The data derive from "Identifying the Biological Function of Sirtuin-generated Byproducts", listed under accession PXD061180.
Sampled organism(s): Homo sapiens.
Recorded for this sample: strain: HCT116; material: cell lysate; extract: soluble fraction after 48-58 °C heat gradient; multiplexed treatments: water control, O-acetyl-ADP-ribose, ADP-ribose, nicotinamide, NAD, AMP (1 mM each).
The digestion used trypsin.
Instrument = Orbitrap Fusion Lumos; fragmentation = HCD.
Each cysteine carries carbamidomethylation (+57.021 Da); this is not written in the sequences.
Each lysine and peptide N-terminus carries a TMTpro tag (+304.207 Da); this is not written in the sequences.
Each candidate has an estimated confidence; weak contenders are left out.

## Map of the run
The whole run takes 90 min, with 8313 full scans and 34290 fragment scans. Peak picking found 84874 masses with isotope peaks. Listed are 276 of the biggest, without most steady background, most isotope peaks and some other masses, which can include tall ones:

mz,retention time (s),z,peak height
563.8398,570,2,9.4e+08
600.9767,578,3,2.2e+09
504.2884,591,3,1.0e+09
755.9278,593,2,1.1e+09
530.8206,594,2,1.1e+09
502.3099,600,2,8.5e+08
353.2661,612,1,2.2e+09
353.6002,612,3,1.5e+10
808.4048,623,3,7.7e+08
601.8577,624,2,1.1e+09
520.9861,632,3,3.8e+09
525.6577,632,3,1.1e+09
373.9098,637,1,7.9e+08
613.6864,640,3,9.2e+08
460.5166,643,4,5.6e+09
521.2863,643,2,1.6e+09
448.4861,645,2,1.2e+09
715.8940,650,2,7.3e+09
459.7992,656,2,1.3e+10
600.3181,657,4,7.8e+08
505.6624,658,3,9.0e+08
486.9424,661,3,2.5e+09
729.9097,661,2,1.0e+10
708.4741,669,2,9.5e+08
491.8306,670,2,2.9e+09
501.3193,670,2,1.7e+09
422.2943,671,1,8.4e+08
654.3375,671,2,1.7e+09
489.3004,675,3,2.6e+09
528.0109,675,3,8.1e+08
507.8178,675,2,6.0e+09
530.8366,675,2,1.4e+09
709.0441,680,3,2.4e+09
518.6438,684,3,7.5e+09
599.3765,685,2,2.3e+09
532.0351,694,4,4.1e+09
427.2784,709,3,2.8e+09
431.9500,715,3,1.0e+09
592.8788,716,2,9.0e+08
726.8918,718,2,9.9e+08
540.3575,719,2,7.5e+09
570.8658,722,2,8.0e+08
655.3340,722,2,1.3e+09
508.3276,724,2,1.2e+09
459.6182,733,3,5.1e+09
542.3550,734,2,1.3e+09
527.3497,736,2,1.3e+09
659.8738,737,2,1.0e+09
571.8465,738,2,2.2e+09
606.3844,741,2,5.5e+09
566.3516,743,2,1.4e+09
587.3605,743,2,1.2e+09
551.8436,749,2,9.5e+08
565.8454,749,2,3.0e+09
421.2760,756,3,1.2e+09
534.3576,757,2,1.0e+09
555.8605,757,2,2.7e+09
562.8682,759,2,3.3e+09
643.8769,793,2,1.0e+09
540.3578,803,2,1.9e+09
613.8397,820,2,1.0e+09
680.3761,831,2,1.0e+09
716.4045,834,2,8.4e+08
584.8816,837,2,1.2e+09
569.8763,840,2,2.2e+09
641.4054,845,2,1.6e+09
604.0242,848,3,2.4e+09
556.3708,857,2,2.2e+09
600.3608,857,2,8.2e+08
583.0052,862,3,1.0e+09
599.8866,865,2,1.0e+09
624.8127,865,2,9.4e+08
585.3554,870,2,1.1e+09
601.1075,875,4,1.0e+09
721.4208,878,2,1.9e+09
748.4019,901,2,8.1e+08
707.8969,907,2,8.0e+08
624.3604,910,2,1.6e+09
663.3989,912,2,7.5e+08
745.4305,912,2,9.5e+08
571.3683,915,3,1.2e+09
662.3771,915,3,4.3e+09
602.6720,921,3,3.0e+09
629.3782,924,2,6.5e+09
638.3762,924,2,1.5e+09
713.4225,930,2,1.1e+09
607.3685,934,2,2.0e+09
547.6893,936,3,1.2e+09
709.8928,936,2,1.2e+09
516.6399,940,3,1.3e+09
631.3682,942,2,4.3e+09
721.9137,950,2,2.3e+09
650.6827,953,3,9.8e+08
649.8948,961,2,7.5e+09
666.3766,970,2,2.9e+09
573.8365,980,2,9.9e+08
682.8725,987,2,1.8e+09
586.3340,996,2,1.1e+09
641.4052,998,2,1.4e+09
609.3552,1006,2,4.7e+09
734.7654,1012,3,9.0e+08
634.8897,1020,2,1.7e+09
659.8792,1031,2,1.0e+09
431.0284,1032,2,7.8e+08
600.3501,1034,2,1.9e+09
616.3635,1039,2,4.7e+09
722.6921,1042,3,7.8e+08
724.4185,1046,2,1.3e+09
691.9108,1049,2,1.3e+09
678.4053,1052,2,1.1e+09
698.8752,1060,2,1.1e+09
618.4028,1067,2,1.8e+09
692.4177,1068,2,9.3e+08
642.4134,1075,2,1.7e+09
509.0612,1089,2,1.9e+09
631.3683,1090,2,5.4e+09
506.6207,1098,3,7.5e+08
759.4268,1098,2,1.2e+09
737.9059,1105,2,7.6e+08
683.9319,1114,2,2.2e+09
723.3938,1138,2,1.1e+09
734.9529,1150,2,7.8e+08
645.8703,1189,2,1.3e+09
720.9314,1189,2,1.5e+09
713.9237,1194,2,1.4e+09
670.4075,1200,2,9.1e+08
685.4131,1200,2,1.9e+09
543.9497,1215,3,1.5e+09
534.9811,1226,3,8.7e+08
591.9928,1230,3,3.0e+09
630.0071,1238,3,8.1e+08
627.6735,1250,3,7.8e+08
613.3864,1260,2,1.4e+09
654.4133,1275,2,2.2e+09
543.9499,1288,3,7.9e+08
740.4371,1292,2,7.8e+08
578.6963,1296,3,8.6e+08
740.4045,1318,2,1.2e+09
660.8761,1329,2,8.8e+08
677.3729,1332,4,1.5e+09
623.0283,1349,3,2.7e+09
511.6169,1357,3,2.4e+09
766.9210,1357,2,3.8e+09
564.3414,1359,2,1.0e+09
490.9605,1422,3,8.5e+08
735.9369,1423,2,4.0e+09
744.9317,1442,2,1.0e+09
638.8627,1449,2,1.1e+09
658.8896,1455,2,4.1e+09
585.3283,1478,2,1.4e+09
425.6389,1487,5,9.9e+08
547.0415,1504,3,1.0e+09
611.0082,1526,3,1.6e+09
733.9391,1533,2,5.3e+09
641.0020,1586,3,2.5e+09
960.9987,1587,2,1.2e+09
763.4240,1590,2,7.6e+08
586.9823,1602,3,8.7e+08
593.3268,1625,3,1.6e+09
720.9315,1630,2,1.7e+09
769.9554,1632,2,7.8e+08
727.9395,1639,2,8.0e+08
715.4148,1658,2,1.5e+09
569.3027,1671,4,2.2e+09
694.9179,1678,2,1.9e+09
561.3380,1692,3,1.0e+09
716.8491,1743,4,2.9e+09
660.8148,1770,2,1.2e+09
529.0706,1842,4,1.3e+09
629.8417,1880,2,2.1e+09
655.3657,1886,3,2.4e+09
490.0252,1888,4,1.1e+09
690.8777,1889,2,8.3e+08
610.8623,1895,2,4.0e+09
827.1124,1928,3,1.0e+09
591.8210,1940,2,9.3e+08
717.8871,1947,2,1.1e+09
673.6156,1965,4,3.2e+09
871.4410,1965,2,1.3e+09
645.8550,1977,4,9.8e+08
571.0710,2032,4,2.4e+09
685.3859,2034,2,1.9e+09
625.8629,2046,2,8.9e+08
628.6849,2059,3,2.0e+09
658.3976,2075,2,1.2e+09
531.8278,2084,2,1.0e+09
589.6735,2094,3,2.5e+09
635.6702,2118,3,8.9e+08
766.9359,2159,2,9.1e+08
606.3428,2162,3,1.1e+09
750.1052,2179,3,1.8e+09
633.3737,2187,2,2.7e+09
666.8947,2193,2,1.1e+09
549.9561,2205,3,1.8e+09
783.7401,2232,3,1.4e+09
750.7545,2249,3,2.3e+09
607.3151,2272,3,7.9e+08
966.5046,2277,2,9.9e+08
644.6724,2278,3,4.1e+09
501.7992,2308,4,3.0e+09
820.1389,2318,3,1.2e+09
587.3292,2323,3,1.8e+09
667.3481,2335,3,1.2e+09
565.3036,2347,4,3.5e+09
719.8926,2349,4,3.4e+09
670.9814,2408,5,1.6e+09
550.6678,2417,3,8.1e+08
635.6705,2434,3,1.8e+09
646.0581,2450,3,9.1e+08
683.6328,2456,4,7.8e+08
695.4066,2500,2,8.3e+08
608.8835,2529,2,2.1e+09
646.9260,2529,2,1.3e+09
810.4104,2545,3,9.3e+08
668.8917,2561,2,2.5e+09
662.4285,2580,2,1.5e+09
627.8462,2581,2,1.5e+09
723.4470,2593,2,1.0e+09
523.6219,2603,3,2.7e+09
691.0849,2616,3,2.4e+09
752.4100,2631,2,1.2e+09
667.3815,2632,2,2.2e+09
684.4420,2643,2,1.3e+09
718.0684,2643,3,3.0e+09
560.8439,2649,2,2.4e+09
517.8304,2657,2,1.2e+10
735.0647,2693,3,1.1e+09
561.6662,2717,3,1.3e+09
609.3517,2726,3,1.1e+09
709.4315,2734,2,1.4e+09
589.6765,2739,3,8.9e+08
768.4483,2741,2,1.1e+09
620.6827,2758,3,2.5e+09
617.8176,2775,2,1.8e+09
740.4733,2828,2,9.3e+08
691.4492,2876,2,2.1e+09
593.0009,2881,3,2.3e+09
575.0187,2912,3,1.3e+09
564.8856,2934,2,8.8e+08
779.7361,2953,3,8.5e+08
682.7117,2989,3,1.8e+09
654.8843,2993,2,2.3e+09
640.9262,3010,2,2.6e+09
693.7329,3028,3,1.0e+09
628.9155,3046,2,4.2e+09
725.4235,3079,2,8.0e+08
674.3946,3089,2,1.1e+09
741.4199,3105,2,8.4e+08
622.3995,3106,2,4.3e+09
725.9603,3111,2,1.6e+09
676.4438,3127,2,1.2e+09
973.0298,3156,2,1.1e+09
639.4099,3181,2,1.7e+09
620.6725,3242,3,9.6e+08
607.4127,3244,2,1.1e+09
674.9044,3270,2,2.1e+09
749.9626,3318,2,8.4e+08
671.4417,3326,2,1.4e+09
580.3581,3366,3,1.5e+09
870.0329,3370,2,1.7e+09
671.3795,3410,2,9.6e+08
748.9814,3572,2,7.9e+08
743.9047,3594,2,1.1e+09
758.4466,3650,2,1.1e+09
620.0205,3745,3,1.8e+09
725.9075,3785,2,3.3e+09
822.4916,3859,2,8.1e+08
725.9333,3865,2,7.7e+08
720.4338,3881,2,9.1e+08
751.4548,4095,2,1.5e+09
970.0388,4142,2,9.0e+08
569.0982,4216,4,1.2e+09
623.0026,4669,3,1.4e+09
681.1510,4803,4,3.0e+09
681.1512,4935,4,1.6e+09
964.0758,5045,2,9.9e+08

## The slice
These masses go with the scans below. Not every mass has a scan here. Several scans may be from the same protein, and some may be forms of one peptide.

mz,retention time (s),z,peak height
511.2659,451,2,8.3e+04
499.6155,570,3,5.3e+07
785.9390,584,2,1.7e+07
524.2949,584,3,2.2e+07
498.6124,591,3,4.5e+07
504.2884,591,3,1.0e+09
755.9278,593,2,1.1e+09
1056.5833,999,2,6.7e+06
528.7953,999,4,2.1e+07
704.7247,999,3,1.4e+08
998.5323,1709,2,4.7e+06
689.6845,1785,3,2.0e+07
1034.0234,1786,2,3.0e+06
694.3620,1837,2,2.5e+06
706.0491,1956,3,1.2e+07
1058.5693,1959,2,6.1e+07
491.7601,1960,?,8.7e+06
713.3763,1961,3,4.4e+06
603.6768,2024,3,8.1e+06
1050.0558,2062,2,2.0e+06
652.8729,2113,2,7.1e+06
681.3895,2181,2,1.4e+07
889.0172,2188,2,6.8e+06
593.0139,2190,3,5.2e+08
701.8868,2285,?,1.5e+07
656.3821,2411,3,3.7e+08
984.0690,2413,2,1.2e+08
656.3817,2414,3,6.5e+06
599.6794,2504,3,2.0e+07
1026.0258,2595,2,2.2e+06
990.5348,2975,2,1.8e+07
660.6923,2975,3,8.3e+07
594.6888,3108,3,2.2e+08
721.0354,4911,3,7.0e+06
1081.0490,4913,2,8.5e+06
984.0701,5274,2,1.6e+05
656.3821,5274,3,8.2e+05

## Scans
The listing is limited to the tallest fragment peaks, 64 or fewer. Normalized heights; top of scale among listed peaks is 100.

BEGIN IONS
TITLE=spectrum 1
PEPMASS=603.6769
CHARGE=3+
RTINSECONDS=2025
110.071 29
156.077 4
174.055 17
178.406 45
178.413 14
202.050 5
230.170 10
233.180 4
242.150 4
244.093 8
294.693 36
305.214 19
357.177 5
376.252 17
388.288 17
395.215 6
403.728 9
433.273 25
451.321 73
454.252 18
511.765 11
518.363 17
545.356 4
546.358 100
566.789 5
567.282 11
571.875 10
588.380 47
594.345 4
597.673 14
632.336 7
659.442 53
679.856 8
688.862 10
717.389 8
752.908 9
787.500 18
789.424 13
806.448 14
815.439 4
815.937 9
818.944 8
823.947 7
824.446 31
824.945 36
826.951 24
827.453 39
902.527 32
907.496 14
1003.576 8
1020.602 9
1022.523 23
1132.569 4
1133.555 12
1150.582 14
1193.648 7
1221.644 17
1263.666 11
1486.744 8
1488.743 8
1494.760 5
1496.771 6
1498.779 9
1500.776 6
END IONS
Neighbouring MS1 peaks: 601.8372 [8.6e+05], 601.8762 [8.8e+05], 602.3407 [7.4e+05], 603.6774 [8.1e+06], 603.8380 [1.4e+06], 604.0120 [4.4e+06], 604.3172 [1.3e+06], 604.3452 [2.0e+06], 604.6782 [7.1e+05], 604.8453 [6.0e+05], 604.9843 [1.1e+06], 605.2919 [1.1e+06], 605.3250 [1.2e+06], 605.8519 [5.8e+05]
Leading candidate: AGIIQDTW[Dioxidation]HK
Chance of being right: 90%
Source protein: Ribosome-binding protein 1 (RRBP1, Q9P2E9)
Peaks accounted for: 110.071: imm. H, 242.150: int IQ, 244.093: int QD, 294.693: y2²⁺, 305.214: tag ion, 357.177: int IQD, 376.252: b1, 395.215: y3-NH3²⁺, 403.728: y3²⁺, 433.273: b2, 451.321: y1, 454.252: y4²⁺, 511.765: y5²⁺, 518.363: a3, 546.358: b3, 566.789: y6-H2O²⁺, 567.282: y6-NH3²⁺, 588.380: y2, 597.673: precursor-H2O³⁺, 632.336: y7²⁺, 659.442: b4, 679.856: b9²⁺, 717.389: y9²⁺, 787.500: b5, 789.424: y3-NH3, 806.448: y3, 902.527: b6, 907.496: y4, 1003.576: b7, 1022.523: y5, 1132.569: y6-H2O, 1133.555: y6-NH3, 1150.582: y6, 1193.648: a8, 1221.644: b8, 1263.666: y7

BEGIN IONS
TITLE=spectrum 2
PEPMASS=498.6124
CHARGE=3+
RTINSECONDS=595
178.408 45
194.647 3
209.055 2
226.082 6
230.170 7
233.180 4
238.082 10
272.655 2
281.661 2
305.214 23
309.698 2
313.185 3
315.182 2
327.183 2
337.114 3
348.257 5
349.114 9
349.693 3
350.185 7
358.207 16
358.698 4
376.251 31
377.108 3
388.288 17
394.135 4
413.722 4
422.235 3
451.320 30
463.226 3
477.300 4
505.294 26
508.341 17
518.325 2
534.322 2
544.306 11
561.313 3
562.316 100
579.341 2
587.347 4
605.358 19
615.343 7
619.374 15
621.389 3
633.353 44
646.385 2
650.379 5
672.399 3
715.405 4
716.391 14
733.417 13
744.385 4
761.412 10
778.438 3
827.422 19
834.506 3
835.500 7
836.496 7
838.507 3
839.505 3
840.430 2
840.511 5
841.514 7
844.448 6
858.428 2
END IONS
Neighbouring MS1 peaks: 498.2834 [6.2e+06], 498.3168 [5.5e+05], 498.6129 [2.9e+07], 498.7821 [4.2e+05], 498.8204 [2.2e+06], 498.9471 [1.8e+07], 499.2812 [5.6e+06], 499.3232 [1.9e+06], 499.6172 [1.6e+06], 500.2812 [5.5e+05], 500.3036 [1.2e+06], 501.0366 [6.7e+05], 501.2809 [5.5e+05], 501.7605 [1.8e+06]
Leading candidate: AEGAQN[Ammonia-loss]QGK
Chance of being right: 70%
Other possibilities: AEGAQNQ[Ammonia-loss]GK, probability 5%; anything else, probability 25%
The site of the modification is ambiguous.
Source protein: Ribosome-binding protein 1 (RRBP1, Q9P2E9), if the peptide is right
Peaks accounted for (best match): 226.082: int QN[Ammonia-loss], 305.214: tag ion, 348.257: a1, 358.698: y4-NH3²⁺, 376.251: b1, 451.320: y1, 477.300: a2, 505.294: b2, 508.341: y2, 534.322: a3, 544.306: b3-H2O, 562.316: b3, 605.358: a4, 615.343: b4-H2O, 619.374: y3-NH3, 633.353: b4, 715.405: y4-H2O, 716.391: y4-NH3, 733.417: y4, 744.385: b5-NH3, 761.412: b5, 844.448: y5-NH3, 858.428: b6

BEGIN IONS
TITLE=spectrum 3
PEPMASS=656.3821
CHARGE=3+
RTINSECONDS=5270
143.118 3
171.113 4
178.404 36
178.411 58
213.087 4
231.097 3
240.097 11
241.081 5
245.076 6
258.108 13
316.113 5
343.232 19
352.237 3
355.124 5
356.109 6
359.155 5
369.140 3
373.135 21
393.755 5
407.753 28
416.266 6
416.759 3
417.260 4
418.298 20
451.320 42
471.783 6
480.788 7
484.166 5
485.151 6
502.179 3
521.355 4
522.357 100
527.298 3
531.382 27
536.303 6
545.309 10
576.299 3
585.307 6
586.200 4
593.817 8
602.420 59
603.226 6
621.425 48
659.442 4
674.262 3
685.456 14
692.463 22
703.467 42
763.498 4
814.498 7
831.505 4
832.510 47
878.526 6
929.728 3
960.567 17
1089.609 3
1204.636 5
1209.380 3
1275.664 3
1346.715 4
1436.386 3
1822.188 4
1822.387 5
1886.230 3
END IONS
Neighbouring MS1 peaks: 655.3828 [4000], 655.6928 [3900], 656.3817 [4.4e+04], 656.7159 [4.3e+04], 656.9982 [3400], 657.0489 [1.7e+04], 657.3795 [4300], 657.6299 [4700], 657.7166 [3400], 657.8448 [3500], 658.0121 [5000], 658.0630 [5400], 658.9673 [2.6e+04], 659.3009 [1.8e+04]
Leading candidate: LLATEQEDAAVAK
Chance of being right: 99%
Source protein: Ribosome-binding protein 1 (RRBP1, Q9P2E9)
Peaks accounted for: 143.118: int AV-CO, 171.113: int AV, 213.087: int TE-H2O, 231.097: int TE, 240.097: int EQ-H2O, 245.076: int ED, 258.108: int EQ, 316.113: int EDA, 355.124: int QED-H2O, 359.155: int TEQ, 373.135: int QED, 418.298: b1, 451.320: y1, 502.179: int EQED, 522.357: y2, 531.382: b2, 602.420: b3, 621.425: y3, 685.456: b4-H2O, 692.463: y4, 703.467: b4, 763.498: y5, 814.498: b5-H2O, 832.510: b5, 878.526: y6, 960.567: b6, 1089.609: b7, 1204.636: b8, 1275.664: b9, 1346.715: b10

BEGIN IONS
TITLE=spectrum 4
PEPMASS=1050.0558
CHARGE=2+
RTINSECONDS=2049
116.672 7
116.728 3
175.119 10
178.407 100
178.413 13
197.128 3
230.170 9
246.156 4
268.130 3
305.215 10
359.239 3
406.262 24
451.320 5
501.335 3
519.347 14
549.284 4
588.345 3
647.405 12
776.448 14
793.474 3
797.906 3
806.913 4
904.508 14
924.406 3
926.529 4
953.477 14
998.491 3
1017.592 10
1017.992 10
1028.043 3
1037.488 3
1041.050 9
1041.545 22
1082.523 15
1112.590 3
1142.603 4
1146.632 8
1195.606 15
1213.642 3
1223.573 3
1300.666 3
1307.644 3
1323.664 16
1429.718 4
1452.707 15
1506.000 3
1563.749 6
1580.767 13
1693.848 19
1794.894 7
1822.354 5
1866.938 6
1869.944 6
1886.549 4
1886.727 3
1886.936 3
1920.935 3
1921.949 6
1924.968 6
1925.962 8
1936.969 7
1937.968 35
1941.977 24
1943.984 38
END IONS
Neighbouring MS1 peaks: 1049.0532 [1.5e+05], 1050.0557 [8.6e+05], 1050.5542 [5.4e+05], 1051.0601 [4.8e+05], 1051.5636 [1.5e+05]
Leading candidate: TLQEQLEN[Ammonia-loss]GPNTQLAR
Chance of being right: 60%
Other possibilities: TLQEQLENGPN[Ammonia-loss]TQLAR, probability 15%; anything else, probability 25%
The site of the modification is ambiguous.
Source protein: Ribosome-binding protein 1 (RRBP1, Q9P2E9), if the peptide is right
Peaks accounted for (best match): 175.119: y1, 246.156: y2, 305.215: tag ion, 359.239: y3, 406.262: b1, 501.335: b2-H2O, 519.347: b2, 588.345: y5, 647.405: b3, 776.448: b4, 904.508: b5, 953.477: y9, 1017.592: b6, 1041.050: precursor-H2O²⁺, 1041.545: precursor-NH3²⁺, 1082.523: y10, 1146.632: b7, 1195.606: y11, 1300.666: b9, 1323.664: y12, 1452.707: y13, 1563.749: y14-NH3, 1580.767: y14, 1693.848: y15

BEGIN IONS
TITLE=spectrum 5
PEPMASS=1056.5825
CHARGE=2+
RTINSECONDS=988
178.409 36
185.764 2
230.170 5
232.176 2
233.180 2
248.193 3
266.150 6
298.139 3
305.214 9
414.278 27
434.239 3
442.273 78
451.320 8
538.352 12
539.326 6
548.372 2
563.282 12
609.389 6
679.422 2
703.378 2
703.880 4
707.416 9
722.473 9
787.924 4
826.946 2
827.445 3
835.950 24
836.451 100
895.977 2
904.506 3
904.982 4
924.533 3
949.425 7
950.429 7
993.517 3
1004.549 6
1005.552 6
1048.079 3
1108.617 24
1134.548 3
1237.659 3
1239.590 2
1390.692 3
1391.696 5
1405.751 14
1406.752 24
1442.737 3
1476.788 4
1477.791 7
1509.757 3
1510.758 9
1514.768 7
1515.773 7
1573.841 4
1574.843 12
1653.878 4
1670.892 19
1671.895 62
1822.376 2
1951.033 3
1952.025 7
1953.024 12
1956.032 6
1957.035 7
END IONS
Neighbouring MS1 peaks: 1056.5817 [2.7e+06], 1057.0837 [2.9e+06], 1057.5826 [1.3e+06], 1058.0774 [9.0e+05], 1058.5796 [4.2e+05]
Leading candidate: HPPAPAEPSSDLASK
Chance of being right: 99%
Source protein: Ribosome-binding protein 1 (RRBP1, Q9P2E9)
Peaks accounted for: 266.150: int PPA, 298.139: int PAE, 305.214: tag ion, 414.278: a1, 434.239: int PPAPA, 442.273: b1, 451.320: y1, 538.352: y2, 539.326: b2, 563.282: int PPAPAE, 609.389: y3, 679.422: a4, 703.378: y11²⁺, 703.880: y11²⁺ iso1, 707.416: b4, 722.473: y4, 826.946: y14-H2O²⁺, 827.445: y14-H2O²⁺ iso1, 835.950: y14²⁺, 924.533: y6, 1004.549: b7, 1005.552: b7 iso1, 1048.079: precursor-NH3²⁺, 1108.617: y8, 1237.659: y9, 1390.692: b11, 1405.751: y11, 1476.788: y12, 1573.841: y13, 1653.878: y14-NH3, 1670.892: y14

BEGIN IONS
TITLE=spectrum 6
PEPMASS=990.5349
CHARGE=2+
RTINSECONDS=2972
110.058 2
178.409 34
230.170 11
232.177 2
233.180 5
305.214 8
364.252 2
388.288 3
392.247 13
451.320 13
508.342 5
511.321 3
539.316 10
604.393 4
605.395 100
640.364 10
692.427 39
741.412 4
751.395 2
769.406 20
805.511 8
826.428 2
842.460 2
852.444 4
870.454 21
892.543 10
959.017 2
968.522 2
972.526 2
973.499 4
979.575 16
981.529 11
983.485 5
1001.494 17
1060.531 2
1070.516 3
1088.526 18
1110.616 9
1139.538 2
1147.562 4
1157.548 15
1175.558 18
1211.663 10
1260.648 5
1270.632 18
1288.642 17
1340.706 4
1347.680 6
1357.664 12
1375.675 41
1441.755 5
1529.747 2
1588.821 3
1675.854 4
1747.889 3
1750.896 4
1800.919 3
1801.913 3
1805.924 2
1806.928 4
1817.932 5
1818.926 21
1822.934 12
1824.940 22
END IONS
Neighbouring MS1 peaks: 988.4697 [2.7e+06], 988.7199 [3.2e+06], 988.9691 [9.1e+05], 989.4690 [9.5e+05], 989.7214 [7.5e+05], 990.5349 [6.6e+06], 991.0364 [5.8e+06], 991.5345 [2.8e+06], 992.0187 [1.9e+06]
Leading candidate: SFTETMSSLSPGK
Chance of being right: 99%
Source protein: MYG1 exonuclease (MYG1, Q9HB07)
Peaks accounted for: 305.214: tag ion, 364.252: a1, 392.247: b1, 451.320: y1, 508.342: y2, 511.321: a2, 539.316: b2, 605.395: y3, 640.364: b3, 692.427: y4, 741.412: a4, 751.395: b4-H2O, 769.406: b4, 805.511: y5, 842.460: a5, 852.444: b5-H2O, 870.454: b5, 892.543: y6, 973.499: a6, 979.575: y7, 981.529: precursor-H2O²⁺, 983.485: b6-H2O, 1001.494: b6, 1060.531: a7, 1070.516: b7-H2O, 1088.526: b7, 1110.616: y8, 1147.562: a8, 1157.548: b8-H2O, 1175.558: b8, 1211.663: y9, 1260.648: a9, 1270.632: b9-H2O, 1288.642: b9, 1340.706: y10, 1347.680: a10, 1357.664: b10-H2O, 1375.675: b10, 1441.755: y11, 1529.747: b12, 1588.821: y12

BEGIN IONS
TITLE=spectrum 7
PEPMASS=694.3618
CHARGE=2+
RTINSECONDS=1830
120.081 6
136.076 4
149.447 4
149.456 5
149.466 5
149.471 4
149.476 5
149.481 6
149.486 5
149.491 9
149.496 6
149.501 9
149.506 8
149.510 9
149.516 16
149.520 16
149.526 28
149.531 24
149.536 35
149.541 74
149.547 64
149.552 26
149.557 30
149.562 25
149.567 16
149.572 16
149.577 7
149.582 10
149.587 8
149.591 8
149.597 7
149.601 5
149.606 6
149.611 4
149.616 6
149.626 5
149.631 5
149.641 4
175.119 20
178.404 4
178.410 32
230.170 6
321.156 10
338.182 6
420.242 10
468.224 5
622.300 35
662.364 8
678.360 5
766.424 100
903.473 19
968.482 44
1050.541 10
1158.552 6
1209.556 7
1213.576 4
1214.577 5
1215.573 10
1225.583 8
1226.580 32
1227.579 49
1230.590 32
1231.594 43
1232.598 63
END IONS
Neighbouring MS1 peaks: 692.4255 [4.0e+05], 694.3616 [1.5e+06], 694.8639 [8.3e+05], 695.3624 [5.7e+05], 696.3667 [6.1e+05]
Leading candidate: DSDAPLFYR
Chance of being right: 98%
Source protein: Protein-lysine N-methyltransferase SMYD4 (SMYD4, Q8IYR2)
Peaks accounted for: 120.081: imm. F, 136.076: imm. Y, 175.119: y1, 321.156: y2-NH3, 338.182: y2, 420.242: b1, 468.224: y3-NH3, 622.300: b3, 678.360: y5-NH3, 766.424: y6, 903.473: b6, 968.482: y8, 1050.541: b7

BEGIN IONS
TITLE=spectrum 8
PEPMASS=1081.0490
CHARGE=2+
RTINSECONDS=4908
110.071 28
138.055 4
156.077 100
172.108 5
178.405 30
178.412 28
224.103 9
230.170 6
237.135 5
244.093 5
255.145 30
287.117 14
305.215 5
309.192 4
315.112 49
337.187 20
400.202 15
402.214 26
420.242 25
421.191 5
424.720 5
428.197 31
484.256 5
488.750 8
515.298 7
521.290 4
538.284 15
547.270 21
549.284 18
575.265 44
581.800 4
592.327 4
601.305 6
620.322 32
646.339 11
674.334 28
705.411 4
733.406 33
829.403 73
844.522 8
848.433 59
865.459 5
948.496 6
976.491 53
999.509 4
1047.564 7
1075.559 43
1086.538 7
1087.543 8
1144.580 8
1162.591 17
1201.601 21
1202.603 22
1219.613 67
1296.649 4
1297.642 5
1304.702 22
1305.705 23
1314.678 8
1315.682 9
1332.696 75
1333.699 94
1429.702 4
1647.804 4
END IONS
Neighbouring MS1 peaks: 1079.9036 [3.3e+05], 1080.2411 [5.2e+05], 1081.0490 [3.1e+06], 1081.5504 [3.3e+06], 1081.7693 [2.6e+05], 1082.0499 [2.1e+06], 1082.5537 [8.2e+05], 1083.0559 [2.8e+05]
Leading candidate: DEALDQVSGIPGCIFVH
Chance of being right: 99%
Source protein: MYG1 exonuclease (MYG1, Q9HB07)
Peaks accounted for: 110.071: imm. H, 156.077: y1, 237.135: y2-H2O, 244.093: int DQ, 255.145: y2, 305.215: tag ion, 315.112: int PGC, 402.214: y3, 420.242: b1, 421.191: int CIF, 428.197: int IPGC, 515.298: y4, 521.290: a2, 549.284: b2, 575.265: int PGCIF, 592.327: a3, 620.322: b3, 674.334: int PGCIFV, 705.411: a4, 733.406: b4, 829.403: y7, 848.433: b5, 948.496: a6, 976.491: b6, 999.509: y9, 1047.564: a7, 1075.559: b7, 1086.538: y10, 1087.543: y10 iso1, 1144.580: b8-H2O, 1162.591: b8, 1201.601: b9-H2O, 1202.603: b9-H2O iso1, 1219.613: b9, 1296.649: y12-NH3, 1297.642: y12-NH3 iso1, 1304.702: a10, 1305.705: a10 iso1, 1314.678: b10-H2O, 1315.682: b10-NH3, 1332.696: b10, 1333.699: b10 iso1

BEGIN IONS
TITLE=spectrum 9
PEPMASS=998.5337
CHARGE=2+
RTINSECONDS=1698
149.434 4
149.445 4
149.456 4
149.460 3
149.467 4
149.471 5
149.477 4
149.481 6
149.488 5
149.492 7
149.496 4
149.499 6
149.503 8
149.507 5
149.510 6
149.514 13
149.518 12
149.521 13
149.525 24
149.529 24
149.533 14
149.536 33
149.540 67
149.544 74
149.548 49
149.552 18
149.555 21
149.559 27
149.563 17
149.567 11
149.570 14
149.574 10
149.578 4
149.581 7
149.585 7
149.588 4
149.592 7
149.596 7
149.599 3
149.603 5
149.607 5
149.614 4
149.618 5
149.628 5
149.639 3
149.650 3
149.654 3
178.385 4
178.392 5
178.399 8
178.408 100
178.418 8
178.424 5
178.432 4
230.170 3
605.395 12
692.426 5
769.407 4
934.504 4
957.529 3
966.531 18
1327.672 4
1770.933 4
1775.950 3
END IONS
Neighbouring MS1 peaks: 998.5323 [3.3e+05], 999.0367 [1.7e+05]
Leading candidate: SFTETM[Oxidation]SSLSPGK
Chance of being right: 30%
Other possibilities: anything else, probability 70%
Source protein: MYG1 exonuclease (MYG1, Q9HB07), if the peptide is right
Peaks accounted for: 605.395: y3, 692.426: y4, 769.407: b4, 966.531: precursor-CH4SO²⁺, 1327.672: b10-CH4SO

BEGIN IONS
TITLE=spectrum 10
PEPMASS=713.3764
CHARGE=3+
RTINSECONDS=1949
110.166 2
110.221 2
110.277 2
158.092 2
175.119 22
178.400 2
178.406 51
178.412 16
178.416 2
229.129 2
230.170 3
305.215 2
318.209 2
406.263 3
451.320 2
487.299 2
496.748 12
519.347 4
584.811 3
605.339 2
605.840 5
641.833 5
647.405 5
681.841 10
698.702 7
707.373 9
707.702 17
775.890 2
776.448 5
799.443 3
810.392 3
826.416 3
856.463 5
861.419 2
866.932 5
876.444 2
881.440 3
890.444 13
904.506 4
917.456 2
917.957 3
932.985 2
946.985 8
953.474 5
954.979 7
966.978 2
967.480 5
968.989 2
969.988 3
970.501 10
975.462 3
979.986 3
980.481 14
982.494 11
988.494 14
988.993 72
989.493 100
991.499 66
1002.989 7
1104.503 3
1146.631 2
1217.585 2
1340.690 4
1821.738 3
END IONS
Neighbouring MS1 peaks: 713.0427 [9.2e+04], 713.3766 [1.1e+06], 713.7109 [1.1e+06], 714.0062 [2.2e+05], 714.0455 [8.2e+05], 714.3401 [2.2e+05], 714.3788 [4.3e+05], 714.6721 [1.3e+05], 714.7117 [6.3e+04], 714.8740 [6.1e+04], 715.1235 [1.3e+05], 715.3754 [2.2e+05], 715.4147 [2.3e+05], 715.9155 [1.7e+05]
Leading candidate: TLQEQLENGPNTQLAR, carrying a sodium ion in place of a proton (+21.982 Da) at an undetermined site
Chance of being right: 90%
Source protein: Ribosome-binding protein 1 (RRBP1, Q9P2E9)
Peaks accounted for: 158.092: y1-NH3, 175.119: y1, 229.129: y2-NH3, 305.215: tag ion, 406.263: b1, 487.299: y4, 519.347: b2, 647.405: b3, 681.841: y12²⁺, 707.373: precursor-H2O³⁺, 707.702: precursor-NH3³⁺, 776.448: b4, 799.443: y7, 810.392: y14²⁺, 856.463: y8, 866.932: y15²⁺, 904.506: b5, 953.474: y9-NH3, 970.501: y9, 1104.503: y10-NH3, 1217.585: y11-NH3

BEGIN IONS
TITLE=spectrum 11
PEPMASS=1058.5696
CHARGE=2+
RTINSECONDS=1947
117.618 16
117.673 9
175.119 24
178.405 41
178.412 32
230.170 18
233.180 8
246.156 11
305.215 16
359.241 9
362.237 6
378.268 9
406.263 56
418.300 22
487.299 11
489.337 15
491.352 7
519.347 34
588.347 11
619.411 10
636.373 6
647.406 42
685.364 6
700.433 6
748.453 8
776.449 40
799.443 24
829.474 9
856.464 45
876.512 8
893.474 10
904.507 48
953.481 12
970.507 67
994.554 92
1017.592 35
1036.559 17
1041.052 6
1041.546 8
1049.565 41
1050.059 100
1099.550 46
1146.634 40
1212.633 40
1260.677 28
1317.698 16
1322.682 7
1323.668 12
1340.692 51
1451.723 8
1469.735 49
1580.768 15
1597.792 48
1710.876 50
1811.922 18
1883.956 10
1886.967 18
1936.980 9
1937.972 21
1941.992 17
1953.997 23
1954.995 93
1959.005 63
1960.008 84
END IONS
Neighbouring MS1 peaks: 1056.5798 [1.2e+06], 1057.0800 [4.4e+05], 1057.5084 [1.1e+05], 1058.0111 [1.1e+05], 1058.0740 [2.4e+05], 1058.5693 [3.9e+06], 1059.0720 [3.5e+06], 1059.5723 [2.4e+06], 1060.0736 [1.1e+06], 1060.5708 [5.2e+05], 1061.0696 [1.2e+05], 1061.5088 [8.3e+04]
Relative to scan 10, the neutral mass is about 21.98 Da lighter. Recurring here: that scan's b3, b4, b5, y1, y4, y7, y8 and y9.
Leading candidate: TLQEQLENGPNTQLAR
Chance of being right: 99%
Source protein: Ribosome-binding protein 1 (RRBP1, Q9P2E9)
Peaks accounted for: 175.119: y1, 246.156: y2, 305.215: tag ion, 359.241: y3, 378.268: a1, 406.263: b1, 487.299: y4, 491.352: a2, 519.347: b2, 588.347: y5, 619.411: a3, 647.406: b3, 685.364: y6-NH3, 748.453: a4, 776.449: b4, 799.443: y7, 856.464: y8, 876.512: a5, 904.507: b5, 953.481: y9-NH3, 970.507: y9, 1017.592: b6, 1049.565: precursor-H2O²⁺, 1050.059: precursor-NH3²⁺, 1099.550: y10, 1146.634: b7, 1212.633: y11, 1260.677: b8, 1317.698: b9, 1322.682: y12-H2O, 1323.668: y12-NH3, 1340.692: y12, 1451.723: y13-H2O, 1469.735: y13, 1580.768: y14-NH3, 1597.792: y14, 1710.876: y15

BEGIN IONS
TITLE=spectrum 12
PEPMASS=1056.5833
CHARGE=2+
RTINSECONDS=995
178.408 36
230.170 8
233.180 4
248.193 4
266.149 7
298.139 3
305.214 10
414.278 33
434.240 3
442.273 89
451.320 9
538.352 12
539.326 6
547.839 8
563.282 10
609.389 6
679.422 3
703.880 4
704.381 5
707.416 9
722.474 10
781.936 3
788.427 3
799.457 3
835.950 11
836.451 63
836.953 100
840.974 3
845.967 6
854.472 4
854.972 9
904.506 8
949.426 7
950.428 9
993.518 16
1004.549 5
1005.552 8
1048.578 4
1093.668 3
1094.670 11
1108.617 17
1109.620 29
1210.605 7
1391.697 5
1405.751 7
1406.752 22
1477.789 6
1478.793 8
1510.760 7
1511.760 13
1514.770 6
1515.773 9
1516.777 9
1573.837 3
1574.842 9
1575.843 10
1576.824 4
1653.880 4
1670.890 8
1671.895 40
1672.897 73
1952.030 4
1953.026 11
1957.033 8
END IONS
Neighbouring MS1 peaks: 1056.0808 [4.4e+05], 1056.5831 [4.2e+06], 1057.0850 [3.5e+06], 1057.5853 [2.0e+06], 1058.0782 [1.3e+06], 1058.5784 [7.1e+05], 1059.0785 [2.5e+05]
Same precursor as scan 5 and at about the same time. The peaks in common include scan 5's y2, y3, y4, y8, y11, y13, y14 and y14²⁺.
Leading candidate: HPPAPAEPSSDLASK
Chance of being right: 99%
Source protein: Ribosome-binding protein 1 (RRBP1, Q9P2E9)
Peaks accounted for: 266.149: int PPA, 298.139: int PAE, 305.214: tag ion, 414.278: a1, 434.240: int PPAPA, 442.273: b1, 451.320: y1, 538.352: y2, 539.326: b2, 563.282: int PPAPAE, 609.389: y3, 679.422: a4, 707.416: b4, 722.474: y4, 835.950: y14²⁺, 1004.549: b7, 1108.617: y8, 1405.751: y11, 1573.837: y13, 1653.880: y14-NH3, 1670.890: y14

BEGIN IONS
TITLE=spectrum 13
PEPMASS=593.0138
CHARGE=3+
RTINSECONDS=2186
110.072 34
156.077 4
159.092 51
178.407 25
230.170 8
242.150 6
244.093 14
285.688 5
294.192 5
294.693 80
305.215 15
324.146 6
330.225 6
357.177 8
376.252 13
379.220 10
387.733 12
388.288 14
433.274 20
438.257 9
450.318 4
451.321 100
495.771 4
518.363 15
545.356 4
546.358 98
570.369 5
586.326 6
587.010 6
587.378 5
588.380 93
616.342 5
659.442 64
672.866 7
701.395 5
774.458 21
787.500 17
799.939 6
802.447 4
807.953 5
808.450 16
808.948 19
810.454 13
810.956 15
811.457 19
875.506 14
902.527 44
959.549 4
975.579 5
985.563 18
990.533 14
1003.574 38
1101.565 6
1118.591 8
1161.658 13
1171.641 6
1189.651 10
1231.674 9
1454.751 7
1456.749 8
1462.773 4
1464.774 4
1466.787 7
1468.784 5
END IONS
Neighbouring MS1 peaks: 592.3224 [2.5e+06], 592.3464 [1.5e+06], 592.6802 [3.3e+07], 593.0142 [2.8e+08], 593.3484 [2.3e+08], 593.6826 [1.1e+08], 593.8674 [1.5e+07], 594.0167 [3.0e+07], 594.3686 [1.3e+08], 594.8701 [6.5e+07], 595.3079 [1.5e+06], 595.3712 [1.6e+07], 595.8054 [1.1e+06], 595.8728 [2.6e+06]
Relative to scan 1, the neutral mass is about 31.99 Da lighter. Recurring here: scan 1's b3, b4, b5, b6, b7, y1, y2 and y2²⁺. Moved by the same mass, divided by the ion's charge: scan 1's b8 to 1189.651, y3 to 774.458, y3²⁺ to 387.733, y4 to 875.506, y4²⁺ to 438.257.
Leading candidate: AGIIQDTWHK
Chance of being right: 99%
Source protein: Ribosome-binding protein 1 (RRBP1, Q9P2E9)
Peaks accounted for: 110.072: imm. H, 159.092: imm. W, 242.150: int IQ, 244.093: int QD, 294.693: y2²⁺, 305.215: tag ion, 324.146: int WH, 357.177: int IQD, 376.252: b1, 379.220: y3-NH3²⁺, 387.733: y3²⁺, 433.274: b2, 438.257: y4²⁺, 451.321: y1, 495.771: y5²⁺, 518.363: a3, 546.358: b3, 570.369: y2-H2O, 587.010: precursor-H2O³⁺, 588.380: y2, 616.342: y7²⁺, 659.442: b4, 701.395: y9²⁺, 774.458: y3, 787.500: b5, 875.506: y4, 902.527: b6, 975.579: a7, 985.563: b7-H2O, 990.533: y5, 1003.574: b7, 1101.565: y6-NH3, 1118.591: y6, 1161.658: a8, 1171.641: b8-H2O, 1189.651: b8, 1231.674: y7

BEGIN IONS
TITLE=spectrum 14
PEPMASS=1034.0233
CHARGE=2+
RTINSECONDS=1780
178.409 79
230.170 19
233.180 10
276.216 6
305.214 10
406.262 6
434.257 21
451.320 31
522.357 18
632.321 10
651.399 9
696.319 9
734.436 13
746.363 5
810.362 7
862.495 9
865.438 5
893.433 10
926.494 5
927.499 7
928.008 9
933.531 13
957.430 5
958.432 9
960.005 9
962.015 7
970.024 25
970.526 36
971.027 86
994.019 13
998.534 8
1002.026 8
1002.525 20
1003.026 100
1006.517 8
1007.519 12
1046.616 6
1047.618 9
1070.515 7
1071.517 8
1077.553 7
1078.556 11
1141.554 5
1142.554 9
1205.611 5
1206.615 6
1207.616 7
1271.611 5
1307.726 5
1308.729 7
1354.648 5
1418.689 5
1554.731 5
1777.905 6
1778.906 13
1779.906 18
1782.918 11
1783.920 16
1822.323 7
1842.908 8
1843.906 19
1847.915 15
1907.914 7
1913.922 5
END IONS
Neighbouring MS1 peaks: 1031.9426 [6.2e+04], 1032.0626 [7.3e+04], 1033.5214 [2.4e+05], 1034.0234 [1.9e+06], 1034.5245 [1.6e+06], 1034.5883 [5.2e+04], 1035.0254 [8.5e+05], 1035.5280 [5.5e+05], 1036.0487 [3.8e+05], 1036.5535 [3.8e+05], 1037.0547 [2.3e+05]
Leading candidate: EM[Oxidation]DNFLAQM[Oxidation]EAK
Chance of being right: 90%
Source protein: DnaJ homolog subfamily C member 9 (DNAJC9, Q8WXX5)
Peaks accounted for: 305.214: tag ion, 406.262: a1, 434.257: b1, 451.320: y1, 522.357: y2, 632.321: b3-CH4SO, 651.399: y3, 696.319: b3, 734.436: y4-CH4SO, 746.363: b4-CH4SO, 810.362: b4, 862.495: y5-CH4SO, 893.433: b5-CH4SO, 926.494: y5, 933.531: y6-CH4SO, 957.430: b5, 1002.026: precursor-CH4SO²⁺, 1006.517: b6-CH4SO, 1046.616: y7-CH4SO, 1070.515: b6, 1071.517: b6 iso1, 1077.553: b7-CH4SO, 1141.554: b7, 1205.611: b8-CH4SO, 1206.615: b8-CH4SO iso1, 1207.616: b8-CH4SO iso2, 1307.726: y9-CH4SO, 1308.729: y9-CH4SO iso1

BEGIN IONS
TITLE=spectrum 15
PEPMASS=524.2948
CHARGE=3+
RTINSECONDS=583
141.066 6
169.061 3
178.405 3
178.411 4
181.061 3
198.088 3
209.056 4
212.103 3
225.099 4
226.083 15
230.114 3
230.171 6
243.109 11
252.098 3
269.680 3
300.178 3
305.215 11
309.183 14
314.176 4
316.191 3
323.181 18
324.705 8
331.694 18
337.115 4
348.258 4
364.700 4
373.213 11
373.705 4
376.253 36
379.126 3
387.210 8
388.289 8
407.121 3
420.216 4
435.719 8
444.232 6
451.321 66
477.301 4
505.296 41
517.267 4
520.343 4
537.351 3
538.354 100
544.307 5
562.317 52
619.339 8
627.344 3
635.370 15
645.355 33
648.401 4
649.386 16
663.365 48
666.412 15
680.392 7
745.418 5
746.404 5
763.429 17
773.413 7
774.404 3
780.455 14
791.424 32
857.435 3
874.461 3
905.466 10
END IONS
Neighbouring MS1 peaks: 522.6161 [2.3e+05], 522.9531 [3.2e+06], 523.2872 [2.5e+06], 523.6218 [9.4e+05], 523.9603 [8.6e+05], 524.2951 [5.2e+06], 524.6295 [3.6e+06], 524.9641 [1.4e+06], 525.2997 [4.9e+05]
Leading candidate: AEGTQNQSK
Chance of being right: 99%
Source protein: Ribosome-binding protein 1 (RRBP1, Q9P2E9)
Peaks accounted for: 212.103: int TQ-H2O, 230.114: int TQ, 243.109: int QN, 269.680: y2²⁺, 305.215: tag ion, 324.705: y3-H2O²⁺, 348.258: a1, 376.253: b1, 451.321: y1, 477.301: a2, 505.296: b2, 520.343: y2-H2O, 538.354: y2, 544.307: b3-H2O, 562.317: b3, 635.370: a4, 645.355: b4-H2O, 648.401: y3-H2O, 649.386: y3-NH3, 663.365: b4, 666.412: y3, 763.429: y4-NH3, 773.413: b5-H2O, 774.404: b5-NH3, 780.455: y4, 791.424: b5, 905.466: b6

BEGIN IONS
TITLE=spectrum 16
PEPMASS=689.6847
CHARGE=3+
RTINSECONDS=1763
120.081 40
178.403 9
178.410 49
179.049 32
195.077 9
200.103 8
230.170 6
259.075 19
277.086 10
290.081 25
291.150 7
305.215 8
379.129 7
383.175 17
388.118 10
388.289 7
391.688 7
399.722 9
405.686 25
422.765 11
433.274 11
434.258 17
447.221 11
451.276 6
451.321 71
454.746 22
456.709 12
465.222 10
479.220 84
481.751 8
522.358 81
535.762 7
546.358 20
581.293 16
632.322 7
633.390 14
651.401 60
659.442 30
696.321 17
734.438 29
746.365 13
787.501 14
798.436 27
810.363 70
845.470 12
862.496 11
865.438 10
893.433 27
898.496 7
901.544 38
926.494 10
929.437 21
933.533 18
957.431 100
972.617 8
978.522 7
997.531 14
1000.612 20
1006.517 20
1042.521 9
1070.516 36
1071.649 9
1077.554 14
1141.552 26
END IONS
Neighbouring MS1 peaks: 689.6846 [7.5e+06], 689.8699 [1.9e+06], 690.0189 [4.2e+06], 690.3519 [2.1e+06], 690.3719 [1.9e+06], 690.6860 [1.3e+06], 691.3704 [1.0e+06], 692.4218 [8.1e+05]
Same neutral mass as scan 14, at another charge and at about the same time. Shared peaks include that scan's b4, b5, b6, b7, y1, y2, y3 and y5.
Leading candidate: EM[Oxidation]DNFLAQM[Oxidation]EAK
Chance of being right: 99%
Source protein: DnaJ homolog subfamily C member 9 (DNAJC9, Q8WXX5)
Peaks accounted for: 120.081: imm. F, 200.103: int AQ, 259.075: int M[Oxidation]E-H2O, 277.086: int M[Oxidation]E, 305.215: tag ion, 399.722: y4²⁺, 434.258: b1, 451.321: y1, 454.746: y5-H2O²⁺, 522.358: y2, 581.293: b2, 632.322: b3-CH4SO, 633.390: y3-H2O, 651.401: y3, 696.321: b3, 734.438: y4-CH4SO, 746.365: b4-CH4SO, 798.436: y4, 810.363: b4, 862.496: y5-CH4SO, 893.433: b5-CH4SO, 926.494: y5, 929.437: a5, 933.533: y6-CH4SO, 957.431: b5, 997.531: y6, 1006.517: b6-CH4SO, 1042.521: a6, 1070.516: b6, 1077.554: b7-CH4SO, 1141.552: b7

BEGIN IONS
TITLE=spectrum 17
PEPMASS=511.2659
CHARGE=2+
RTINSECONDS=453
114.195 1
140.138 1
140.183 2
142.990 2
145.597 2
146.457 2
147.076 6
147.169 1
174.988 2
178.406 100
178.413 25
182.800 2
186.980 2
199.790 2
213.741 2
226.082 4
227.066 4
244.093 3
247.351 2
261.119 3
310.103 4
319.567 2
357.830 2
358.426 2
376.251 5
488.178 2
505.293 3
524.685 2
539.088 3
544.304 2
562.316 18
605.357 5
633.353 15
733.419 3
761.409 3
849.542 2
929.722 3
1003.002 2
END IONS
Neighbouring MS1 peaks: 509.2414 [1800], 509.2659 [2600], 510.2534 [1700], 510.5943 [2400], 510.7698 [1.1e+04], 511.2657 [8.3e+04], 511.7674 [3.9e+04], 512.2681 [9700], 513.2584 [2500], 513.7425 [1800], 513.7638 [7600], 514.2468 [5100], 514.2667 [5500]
Leading candidate: AEGAQNQ
Chance of being right: 99%
Source protein: Ribosome-binding protein 1 (RRBP1, Q9P2E9)
Peaks accounted for: 147.076: y1, 244.093: y2-NH3, 261.119: y2, 376.251: b1, 505.293: b2, 544.304: b3-H2O, 562.316: b3, 605.357: a4, 633.353: b4, 733.419: a5, 761.409: b5

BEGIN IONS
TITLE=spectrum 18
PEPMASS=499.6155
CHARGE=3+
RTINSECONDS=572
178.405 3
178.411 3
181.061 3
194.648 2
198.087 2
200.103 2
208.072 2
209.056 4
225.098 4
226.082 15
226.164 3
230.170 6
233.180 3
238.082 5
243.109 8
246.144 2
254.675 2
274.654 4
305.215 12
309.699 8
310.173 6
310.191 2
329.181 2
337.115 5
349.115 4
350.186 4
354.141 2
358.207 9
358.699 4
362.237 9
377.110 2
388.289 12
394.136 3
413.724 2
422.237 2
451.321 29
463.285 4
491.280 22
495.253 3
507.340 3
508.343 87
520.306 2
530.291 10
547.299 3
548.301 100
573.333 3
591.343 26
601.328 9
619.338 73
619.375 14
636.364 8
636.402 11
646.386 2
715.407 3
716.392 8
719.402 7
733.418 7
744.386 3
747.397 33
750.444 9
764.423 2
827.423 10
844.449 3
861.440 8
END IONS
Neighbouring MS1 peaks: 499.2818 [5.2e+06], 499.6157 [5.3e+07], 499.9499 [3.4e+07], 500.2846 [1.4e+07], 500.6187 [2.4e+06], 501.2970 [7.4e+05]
Leading candidate: GEGAQNQGK
Chance of being right: 99%
Source protein: Ribosome-binding protein 1 (RRBP1, Q9P2E9)
Peaks accounted for: 200.103: int AQ, 226.164: y1²⁺, 243.109: int QN, 254.675: y2²⁺, 305.215: tag ion, 310.191: y3-NH3²⁺, 362.237: b1, 451.321: y1, 463.285: a2, 491.280: b2, 508.343: y2, 520.306: a3, 530.291: b3-H2O, 548.301: b3, 591.343: a4, 601.328: b4-H2O, 619.338: b4, 619.375: y3-NH3, 636.402: y3, 719.402: a5, 733.418: y4-NH3, 747.397: b5, 750.444: y4, 861.440: b6

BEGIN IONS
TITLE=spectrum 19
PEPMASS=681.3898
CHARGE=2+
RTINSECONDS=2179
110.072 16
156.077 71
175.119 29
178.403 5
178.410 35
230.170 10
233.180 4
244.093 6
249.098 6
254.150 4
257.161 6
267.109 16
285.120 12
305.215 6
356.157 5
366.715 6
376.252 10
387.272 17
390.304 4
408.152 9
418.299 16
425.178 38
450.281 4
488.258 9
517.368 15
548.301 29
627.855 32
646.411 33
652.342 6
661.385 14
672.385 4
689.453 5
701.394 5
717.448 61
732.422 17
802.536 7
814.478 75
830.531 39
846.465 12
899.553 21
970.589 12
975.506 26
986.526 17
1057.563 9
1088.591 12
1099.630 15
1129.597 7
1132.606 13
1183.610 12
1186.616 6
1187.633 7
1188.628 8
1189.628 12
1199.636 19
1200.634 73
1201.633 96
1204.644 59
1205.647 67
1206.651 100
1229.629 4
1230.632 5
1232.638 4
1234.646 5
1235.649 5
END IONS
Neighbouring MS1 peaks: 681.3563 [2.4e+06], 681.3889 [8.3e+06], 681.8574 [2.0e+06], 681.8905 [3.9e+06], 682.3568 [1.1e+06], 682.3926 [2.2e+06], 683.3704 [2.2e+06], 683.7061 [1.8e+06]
Leading candidate: AGDLANELVR
Chance of being right: 99%
Source protein: Tensin-3 (TNS3, Q68CZ2)
Peaks accounted for: 175.119: y1, 257.161: y2-NH3, 305.215: tag ion, 376.252: b1, 387.272: y3, 548.301: b3, 661.385: b4, 672.385: precursor-H2O²⁺, 701.394: y6, 732.422: b5, 814.478: y7, 846.465: b6, 975.506: b7, 986.526: y9, 1088.591: b8

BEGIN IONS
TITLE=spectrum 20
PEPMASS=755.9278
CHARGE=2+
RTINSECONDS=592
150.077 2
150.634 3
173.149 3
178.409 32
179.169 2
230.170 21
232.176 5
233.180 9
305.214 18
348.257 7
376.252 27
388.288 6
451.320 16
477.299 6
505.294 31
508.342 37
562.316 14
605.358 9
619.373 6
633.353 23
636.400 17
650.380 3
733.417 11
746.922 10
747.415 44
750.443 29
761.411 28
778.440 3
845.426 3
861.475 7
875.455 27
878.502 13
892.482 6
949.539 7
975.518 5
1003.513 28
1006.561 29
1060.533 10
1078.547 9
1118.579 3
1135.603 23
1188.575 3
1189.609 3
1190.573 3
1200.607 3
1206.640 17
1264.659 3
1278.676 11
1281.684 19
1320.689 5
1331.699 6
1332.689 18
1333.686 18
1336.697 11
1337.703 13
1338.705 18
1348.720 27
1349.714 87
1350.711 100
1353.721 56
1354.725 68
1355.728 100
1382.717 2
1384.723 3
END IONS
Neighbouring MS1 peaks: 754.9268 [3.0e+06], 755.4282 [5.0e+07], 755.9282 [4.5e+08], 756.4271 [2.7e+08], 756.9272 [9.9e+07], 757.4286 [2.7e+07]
Against scan 17, this peptide measures about 489.32 Da heavier. The peaks in common include scan 17's b1, b2, b3, b4 and b5. Shifted by that mass: that scan's y1 to 636.400 (y3 here), y2 to 750.443 (y4 here).
Leading candidate: AEGAQNQGK
Chance of being right: 99%
Source protein: Ribosome-binding protein 1 (RRBP1, Q9P2E9)
Peaks accounted for: 305.214: tag ion, 348.257: a1, 376.252: b1, 451.320: y1, 477.299: a2, 505.294: b2, 508.342: y2, 562.316: b3, 605.358: a4, 619.373: y3-NH3, 633.353: b4, 636.400: y3, 733.417: y4-NH3, 746.922: precursor-H2O²⁺, 747.415: precursor-NH3²⁺, 750.443: y4, 761.411: b5, 861.475: y5-NH3, 875.455: b6, 878.502: y5, 949.539: y6, 975.518: a7, 1003.513: b7, 1006.561: y7, 1060.533: b8, 1118.579: y8-NH3, 1135.603: y8

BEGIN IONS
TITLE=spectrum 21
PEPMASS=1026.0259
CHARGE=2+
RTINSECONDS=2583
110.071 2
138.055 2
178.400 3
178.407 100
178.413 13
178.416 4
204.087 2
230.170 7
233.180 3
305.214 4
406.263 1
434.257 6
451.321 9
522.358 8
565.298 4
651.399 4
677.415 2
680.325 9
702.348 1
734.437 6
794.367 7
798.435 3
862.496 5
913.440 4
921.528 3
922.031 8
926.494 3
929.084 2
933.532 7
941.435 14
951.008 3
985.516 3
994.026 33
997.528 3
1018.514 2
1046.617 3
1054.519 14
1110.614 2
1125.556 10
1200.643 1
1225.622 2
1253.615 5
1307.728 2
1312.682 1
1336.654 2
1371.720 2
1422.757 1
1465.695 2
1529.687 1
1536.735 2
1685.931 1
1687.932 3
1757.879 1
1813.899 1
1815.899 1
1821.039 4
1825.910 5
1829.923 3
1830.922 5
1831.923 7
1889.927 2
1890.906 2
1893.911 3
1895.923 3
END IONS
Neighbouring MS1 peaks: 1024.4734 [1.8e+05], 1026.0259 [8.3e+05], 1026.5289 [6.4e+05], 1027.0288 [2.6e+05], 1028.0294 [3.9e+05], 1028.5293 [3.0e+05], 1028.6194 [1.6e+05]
Against scan 14, the neutral mass is about 15.99 Da lighter. The peaks in common include scan 14's b1, y1, y2, y3 and y5. Shifted by that mass: that scan's b3 to 680.325, b4 to 794.367, b5 to 941.435, b6 to 1054.519, b7 to 1125.556.
Leading candidate: EMDNFLAQM[Oxidation]EAK
Chance of being right: 99%
Source protein: DnaJ homolog subfamily C member 9 (DNAJC9, Q8WXX5)
Peaks accounted for: 305.214: tag ion, 406.263: a1, 434.257: b1, 451.321: y1, 522.358: y2, 565.298: b2, 651.399: y3, 680.325: b3, 734.437: y4-CH4SO, 794.367: b4, 798.435: y4, 862.496: y5-CH4SO, 913.440: a5, 926.494: y5, 933.532: y6-CH4SO, 941.435: b5, 994.026: precursor-CH4SO²⁺, 997.528: y6, 1046.617: y7-CH4SO, 1054.519: b6, 1110.614: y7, 1125.556: b7, 1225.622: a8, 1253.615: b8, 1307.728: y9-CH4SO, 1336.654: b9-CH4SO, 1371.720: y9, 1422.757: y10-CH4SO, 1465.695: b10-CH4SO, 1529.687: b10, 1536.735: b11-CH4SO

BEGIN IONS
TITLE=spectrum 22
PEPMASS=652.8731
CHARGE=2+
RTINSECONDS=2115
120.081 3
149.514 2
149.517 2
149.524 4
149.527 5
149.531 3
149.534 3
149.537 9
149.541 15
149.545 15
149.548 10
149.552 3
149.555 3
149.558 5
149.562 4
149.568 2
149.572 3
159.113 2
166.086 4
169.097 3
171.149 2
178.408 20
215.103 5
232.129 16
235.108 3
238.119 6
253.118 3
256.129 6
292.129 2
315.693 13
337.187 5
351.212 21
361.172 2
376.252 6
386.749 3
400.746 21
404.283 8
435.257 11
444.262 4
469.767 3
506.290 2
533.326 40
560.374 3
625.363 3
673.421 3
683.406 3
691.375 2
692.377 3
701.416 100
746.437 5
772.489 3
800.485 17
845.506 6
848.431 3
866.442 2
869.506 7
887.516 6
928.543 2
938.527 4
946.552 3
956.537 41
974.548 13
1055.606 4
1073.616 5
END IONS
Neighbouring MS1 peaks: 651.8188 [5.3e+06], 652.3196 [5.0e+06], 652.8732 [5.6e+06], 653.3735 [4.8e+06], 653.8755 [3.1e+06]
Leading candidate: VEPAVSSVVN
Chance of being right: 99%
Source protein: Ribosome-binding protein 1 (RRBP1, Q9P2E9)
Peaks accounted for: 169.097: int PA, 215.103: y2-NH3, 232.129: y2, 404.283: b1, 533.326: b2, 673.421: a4, 683.406: b4-H2O, 701.416: b4, 772.489: a5, 800.485: b5, 869.506: b6-H2O, 887.516: b6, 946.552: a7, 956.537: b7-H2O, 974.548: b7, 1055.606: b8-H2O, 1073.616: b8

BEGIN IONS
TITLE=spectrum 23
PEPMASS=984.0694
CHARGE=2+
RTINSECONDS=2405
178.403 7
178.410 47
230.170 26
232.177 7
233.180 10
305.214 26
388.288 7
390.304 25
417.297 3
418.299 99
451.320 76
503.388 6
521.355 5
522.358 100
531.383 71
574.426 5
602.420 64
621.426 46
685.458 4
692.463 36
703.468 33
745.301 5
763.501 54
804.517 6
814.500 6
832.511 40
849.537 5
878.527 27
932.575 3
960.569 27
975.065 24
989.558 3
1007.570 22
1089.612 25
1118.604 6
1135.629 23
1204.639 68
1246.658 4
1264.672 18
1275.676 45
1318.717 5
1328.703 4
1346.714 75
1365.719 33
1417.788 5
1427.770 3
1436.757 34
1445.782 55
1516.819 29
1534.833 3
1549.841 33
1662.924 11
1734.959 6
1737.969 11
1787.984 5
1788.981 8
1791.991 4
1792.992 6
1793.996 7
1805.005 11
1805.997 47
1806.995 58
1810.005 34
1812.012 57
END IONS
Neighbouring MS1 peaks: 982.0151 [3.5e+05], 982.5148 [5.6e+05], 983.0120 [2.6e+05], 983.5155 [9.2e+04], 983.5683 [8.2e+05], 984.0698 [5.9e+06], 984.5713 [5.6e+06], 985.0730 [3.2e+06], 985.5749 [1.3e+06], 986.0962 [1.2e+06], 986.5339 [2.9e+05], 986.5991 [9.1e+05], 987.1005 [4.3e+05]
Same neutral mass as scan 3, at another charge, but 48 min earlier. Recurring here: that scan's b9, b10, y1, y2, y3, y4, y5 and y6.
Leading candidate: LLATEQEDAAVAK
Chance of being right: 99%
Source protein: Ribosome-binding protein 1 (RRBP1, Q9P2E9)
Peaks accounted for: 305.214: tag ion, 390.304: a1, 418.299: b1, 451.320: y1, 503.388: a2, 522.358: y2, 531.383: b2, 574.426: a3, 602.420: b3, 621.426: y3, 685.458: b4-H2O, 692.463: y4, 703.468: b4, 763.501: y5, 804.517: a5, 814.500: b5-H2O, 832.511: b5, 878.527: y6, 932.575: a6, 960.569: b6, 975.065: precursor-H2O²⁺, 989.558: y7-H2O, 1007.570: y7, 1089.612: b7, 1118.604: y8-NH3, 1135.629: y8, 1204.639: b8, 1246.658: y9-H2O, 1264.672: y9, 1275.676: b9, 1318.717: a10, 1328.703: b10-H2O, 1346.714: b10, 1365.719: y10, 1417.788: a11, 1427.770: b11-H2O, 1436.757: y11, 1445.782: b11, 1516.819: b12, 1549.841: y12

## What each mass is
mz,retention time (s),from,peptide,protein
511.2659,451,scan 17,AEGAQNQ,RRBP1
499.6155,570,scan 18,GEGAQNQGK,RRBP1
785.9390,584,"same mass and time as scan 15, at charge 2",AEGTQNQSK,RRBP1
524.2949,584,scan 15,AEGTQNQSK,RRBP1
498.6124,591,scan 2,AEGAQN[Ammonia-loss]QGK (uncertain),"RRBP1, if the peptide is right"
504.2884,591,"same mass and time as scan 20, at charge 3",AEGAQNQGK,RRBP1
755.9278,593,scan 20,AEGAQNQGK,RRBP1
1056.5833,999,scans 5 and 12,HPPAPAEPSSDLASK,RRBP1
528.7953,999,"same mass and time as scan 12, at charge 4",HPPAPAEPSSDLASK,RRBP1
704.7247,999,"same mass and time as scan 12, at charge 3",HPPAPAEPSSDLASK,RRBP1
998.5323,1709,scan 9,SFTETM[Oxidation]SSLSPGK (only a guess),"MYG1, if the peptide is right"
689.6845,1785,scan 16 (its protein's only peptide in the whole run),EM[Oxidation]DNFLAQM[Oxidation]EAK,DNAJC9 (rests on one peptide)
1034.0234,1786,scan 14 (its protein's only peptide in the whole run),EM[Oxidation]DNFLAQM[Oxidation]EAK,DNAJC9 (rests on one peptide)
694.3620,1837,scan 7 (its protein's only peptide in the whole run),DSDAPLFYR,SMYD4 (rests on one peptide)
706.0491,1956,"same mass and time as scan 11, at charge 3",TLQEQLENGPNTQLAR,RRBP1
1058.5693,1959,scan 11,TLQEQLENGPNTQLAR,RRBP1
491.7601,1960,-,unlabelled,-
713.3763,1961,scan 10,"TLQEQLENGPNTQLAR plus a sodium ion in place of a proton (+21.982 Da), site not determined",RRBP1
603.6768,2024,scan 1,AGIIQDTW[Dioxidation]HK,RRBP1
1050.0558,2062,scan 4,TLQEQLEN[Ammonia-loss]GPNTQLAR (uncertain),"RRBP1, if the peptide is right"
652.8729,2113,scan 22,VEPAVSSVVN,RRBP1
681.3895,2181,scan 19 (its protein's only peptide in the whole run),AGDLANELVR,TNS3 (rests on one peptide)
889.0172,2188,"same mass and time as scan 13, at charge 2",AGIIQDTWHK,RRBP1
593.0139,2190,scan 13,AGIIQDTWHK,RRBP1
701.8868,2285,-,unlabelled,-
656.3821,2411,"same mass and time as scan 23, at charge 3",LLATEQEDAAVAK,RRBP1
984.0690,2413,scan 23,LLATEQEDAAVAK,RRBP1
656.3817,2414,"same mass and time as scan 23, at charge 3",LLATEQEDAAVAK,RRBP1
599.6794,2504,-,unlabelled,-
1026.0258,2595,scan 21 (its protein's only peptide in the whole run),EMDNFLAQM[Oxidation]EAK,DNAJC9 (rests on one peptide)
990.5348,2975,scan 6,SFTETMSSLSPGK,MYG1
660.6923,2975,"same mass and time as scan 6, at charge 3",SFTETMSSLSPGK,MYG1
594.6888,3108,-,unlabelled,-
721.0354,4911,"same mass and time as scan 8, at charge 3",DEALDQVSGIPGCIFVH,MYG1
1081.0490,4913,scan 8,DEALDQVSGIPGCIFVH,MYG1
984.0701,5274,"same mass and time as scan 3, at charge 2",LLATEQEDAAVAK,RRBP1
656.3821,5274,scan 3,LLATEQEDAAVAK,RRBP1

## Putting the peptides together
- Scans 1, 3, 5, 10, 11, 12, 13, 15, 17, 18, 20, 22 and 23: 9 peptides of Ribosome-binding protein 1 (RRBP1, Q9P2E9). These scans cover residues 149-158, 202-210, 262-270, 322-330, 678-687, 708-720, 782-797 and 1099-1113 of its 1410 residues. Scans 2 and 4 may belong here too.
- Scans 6 and 8: 2 peptides of MYG1 exonuclease (MYG1, Q9HB07). These scans cover residues 111-123 and 328-344 of its 376 residues. Scan 9 may belong here too.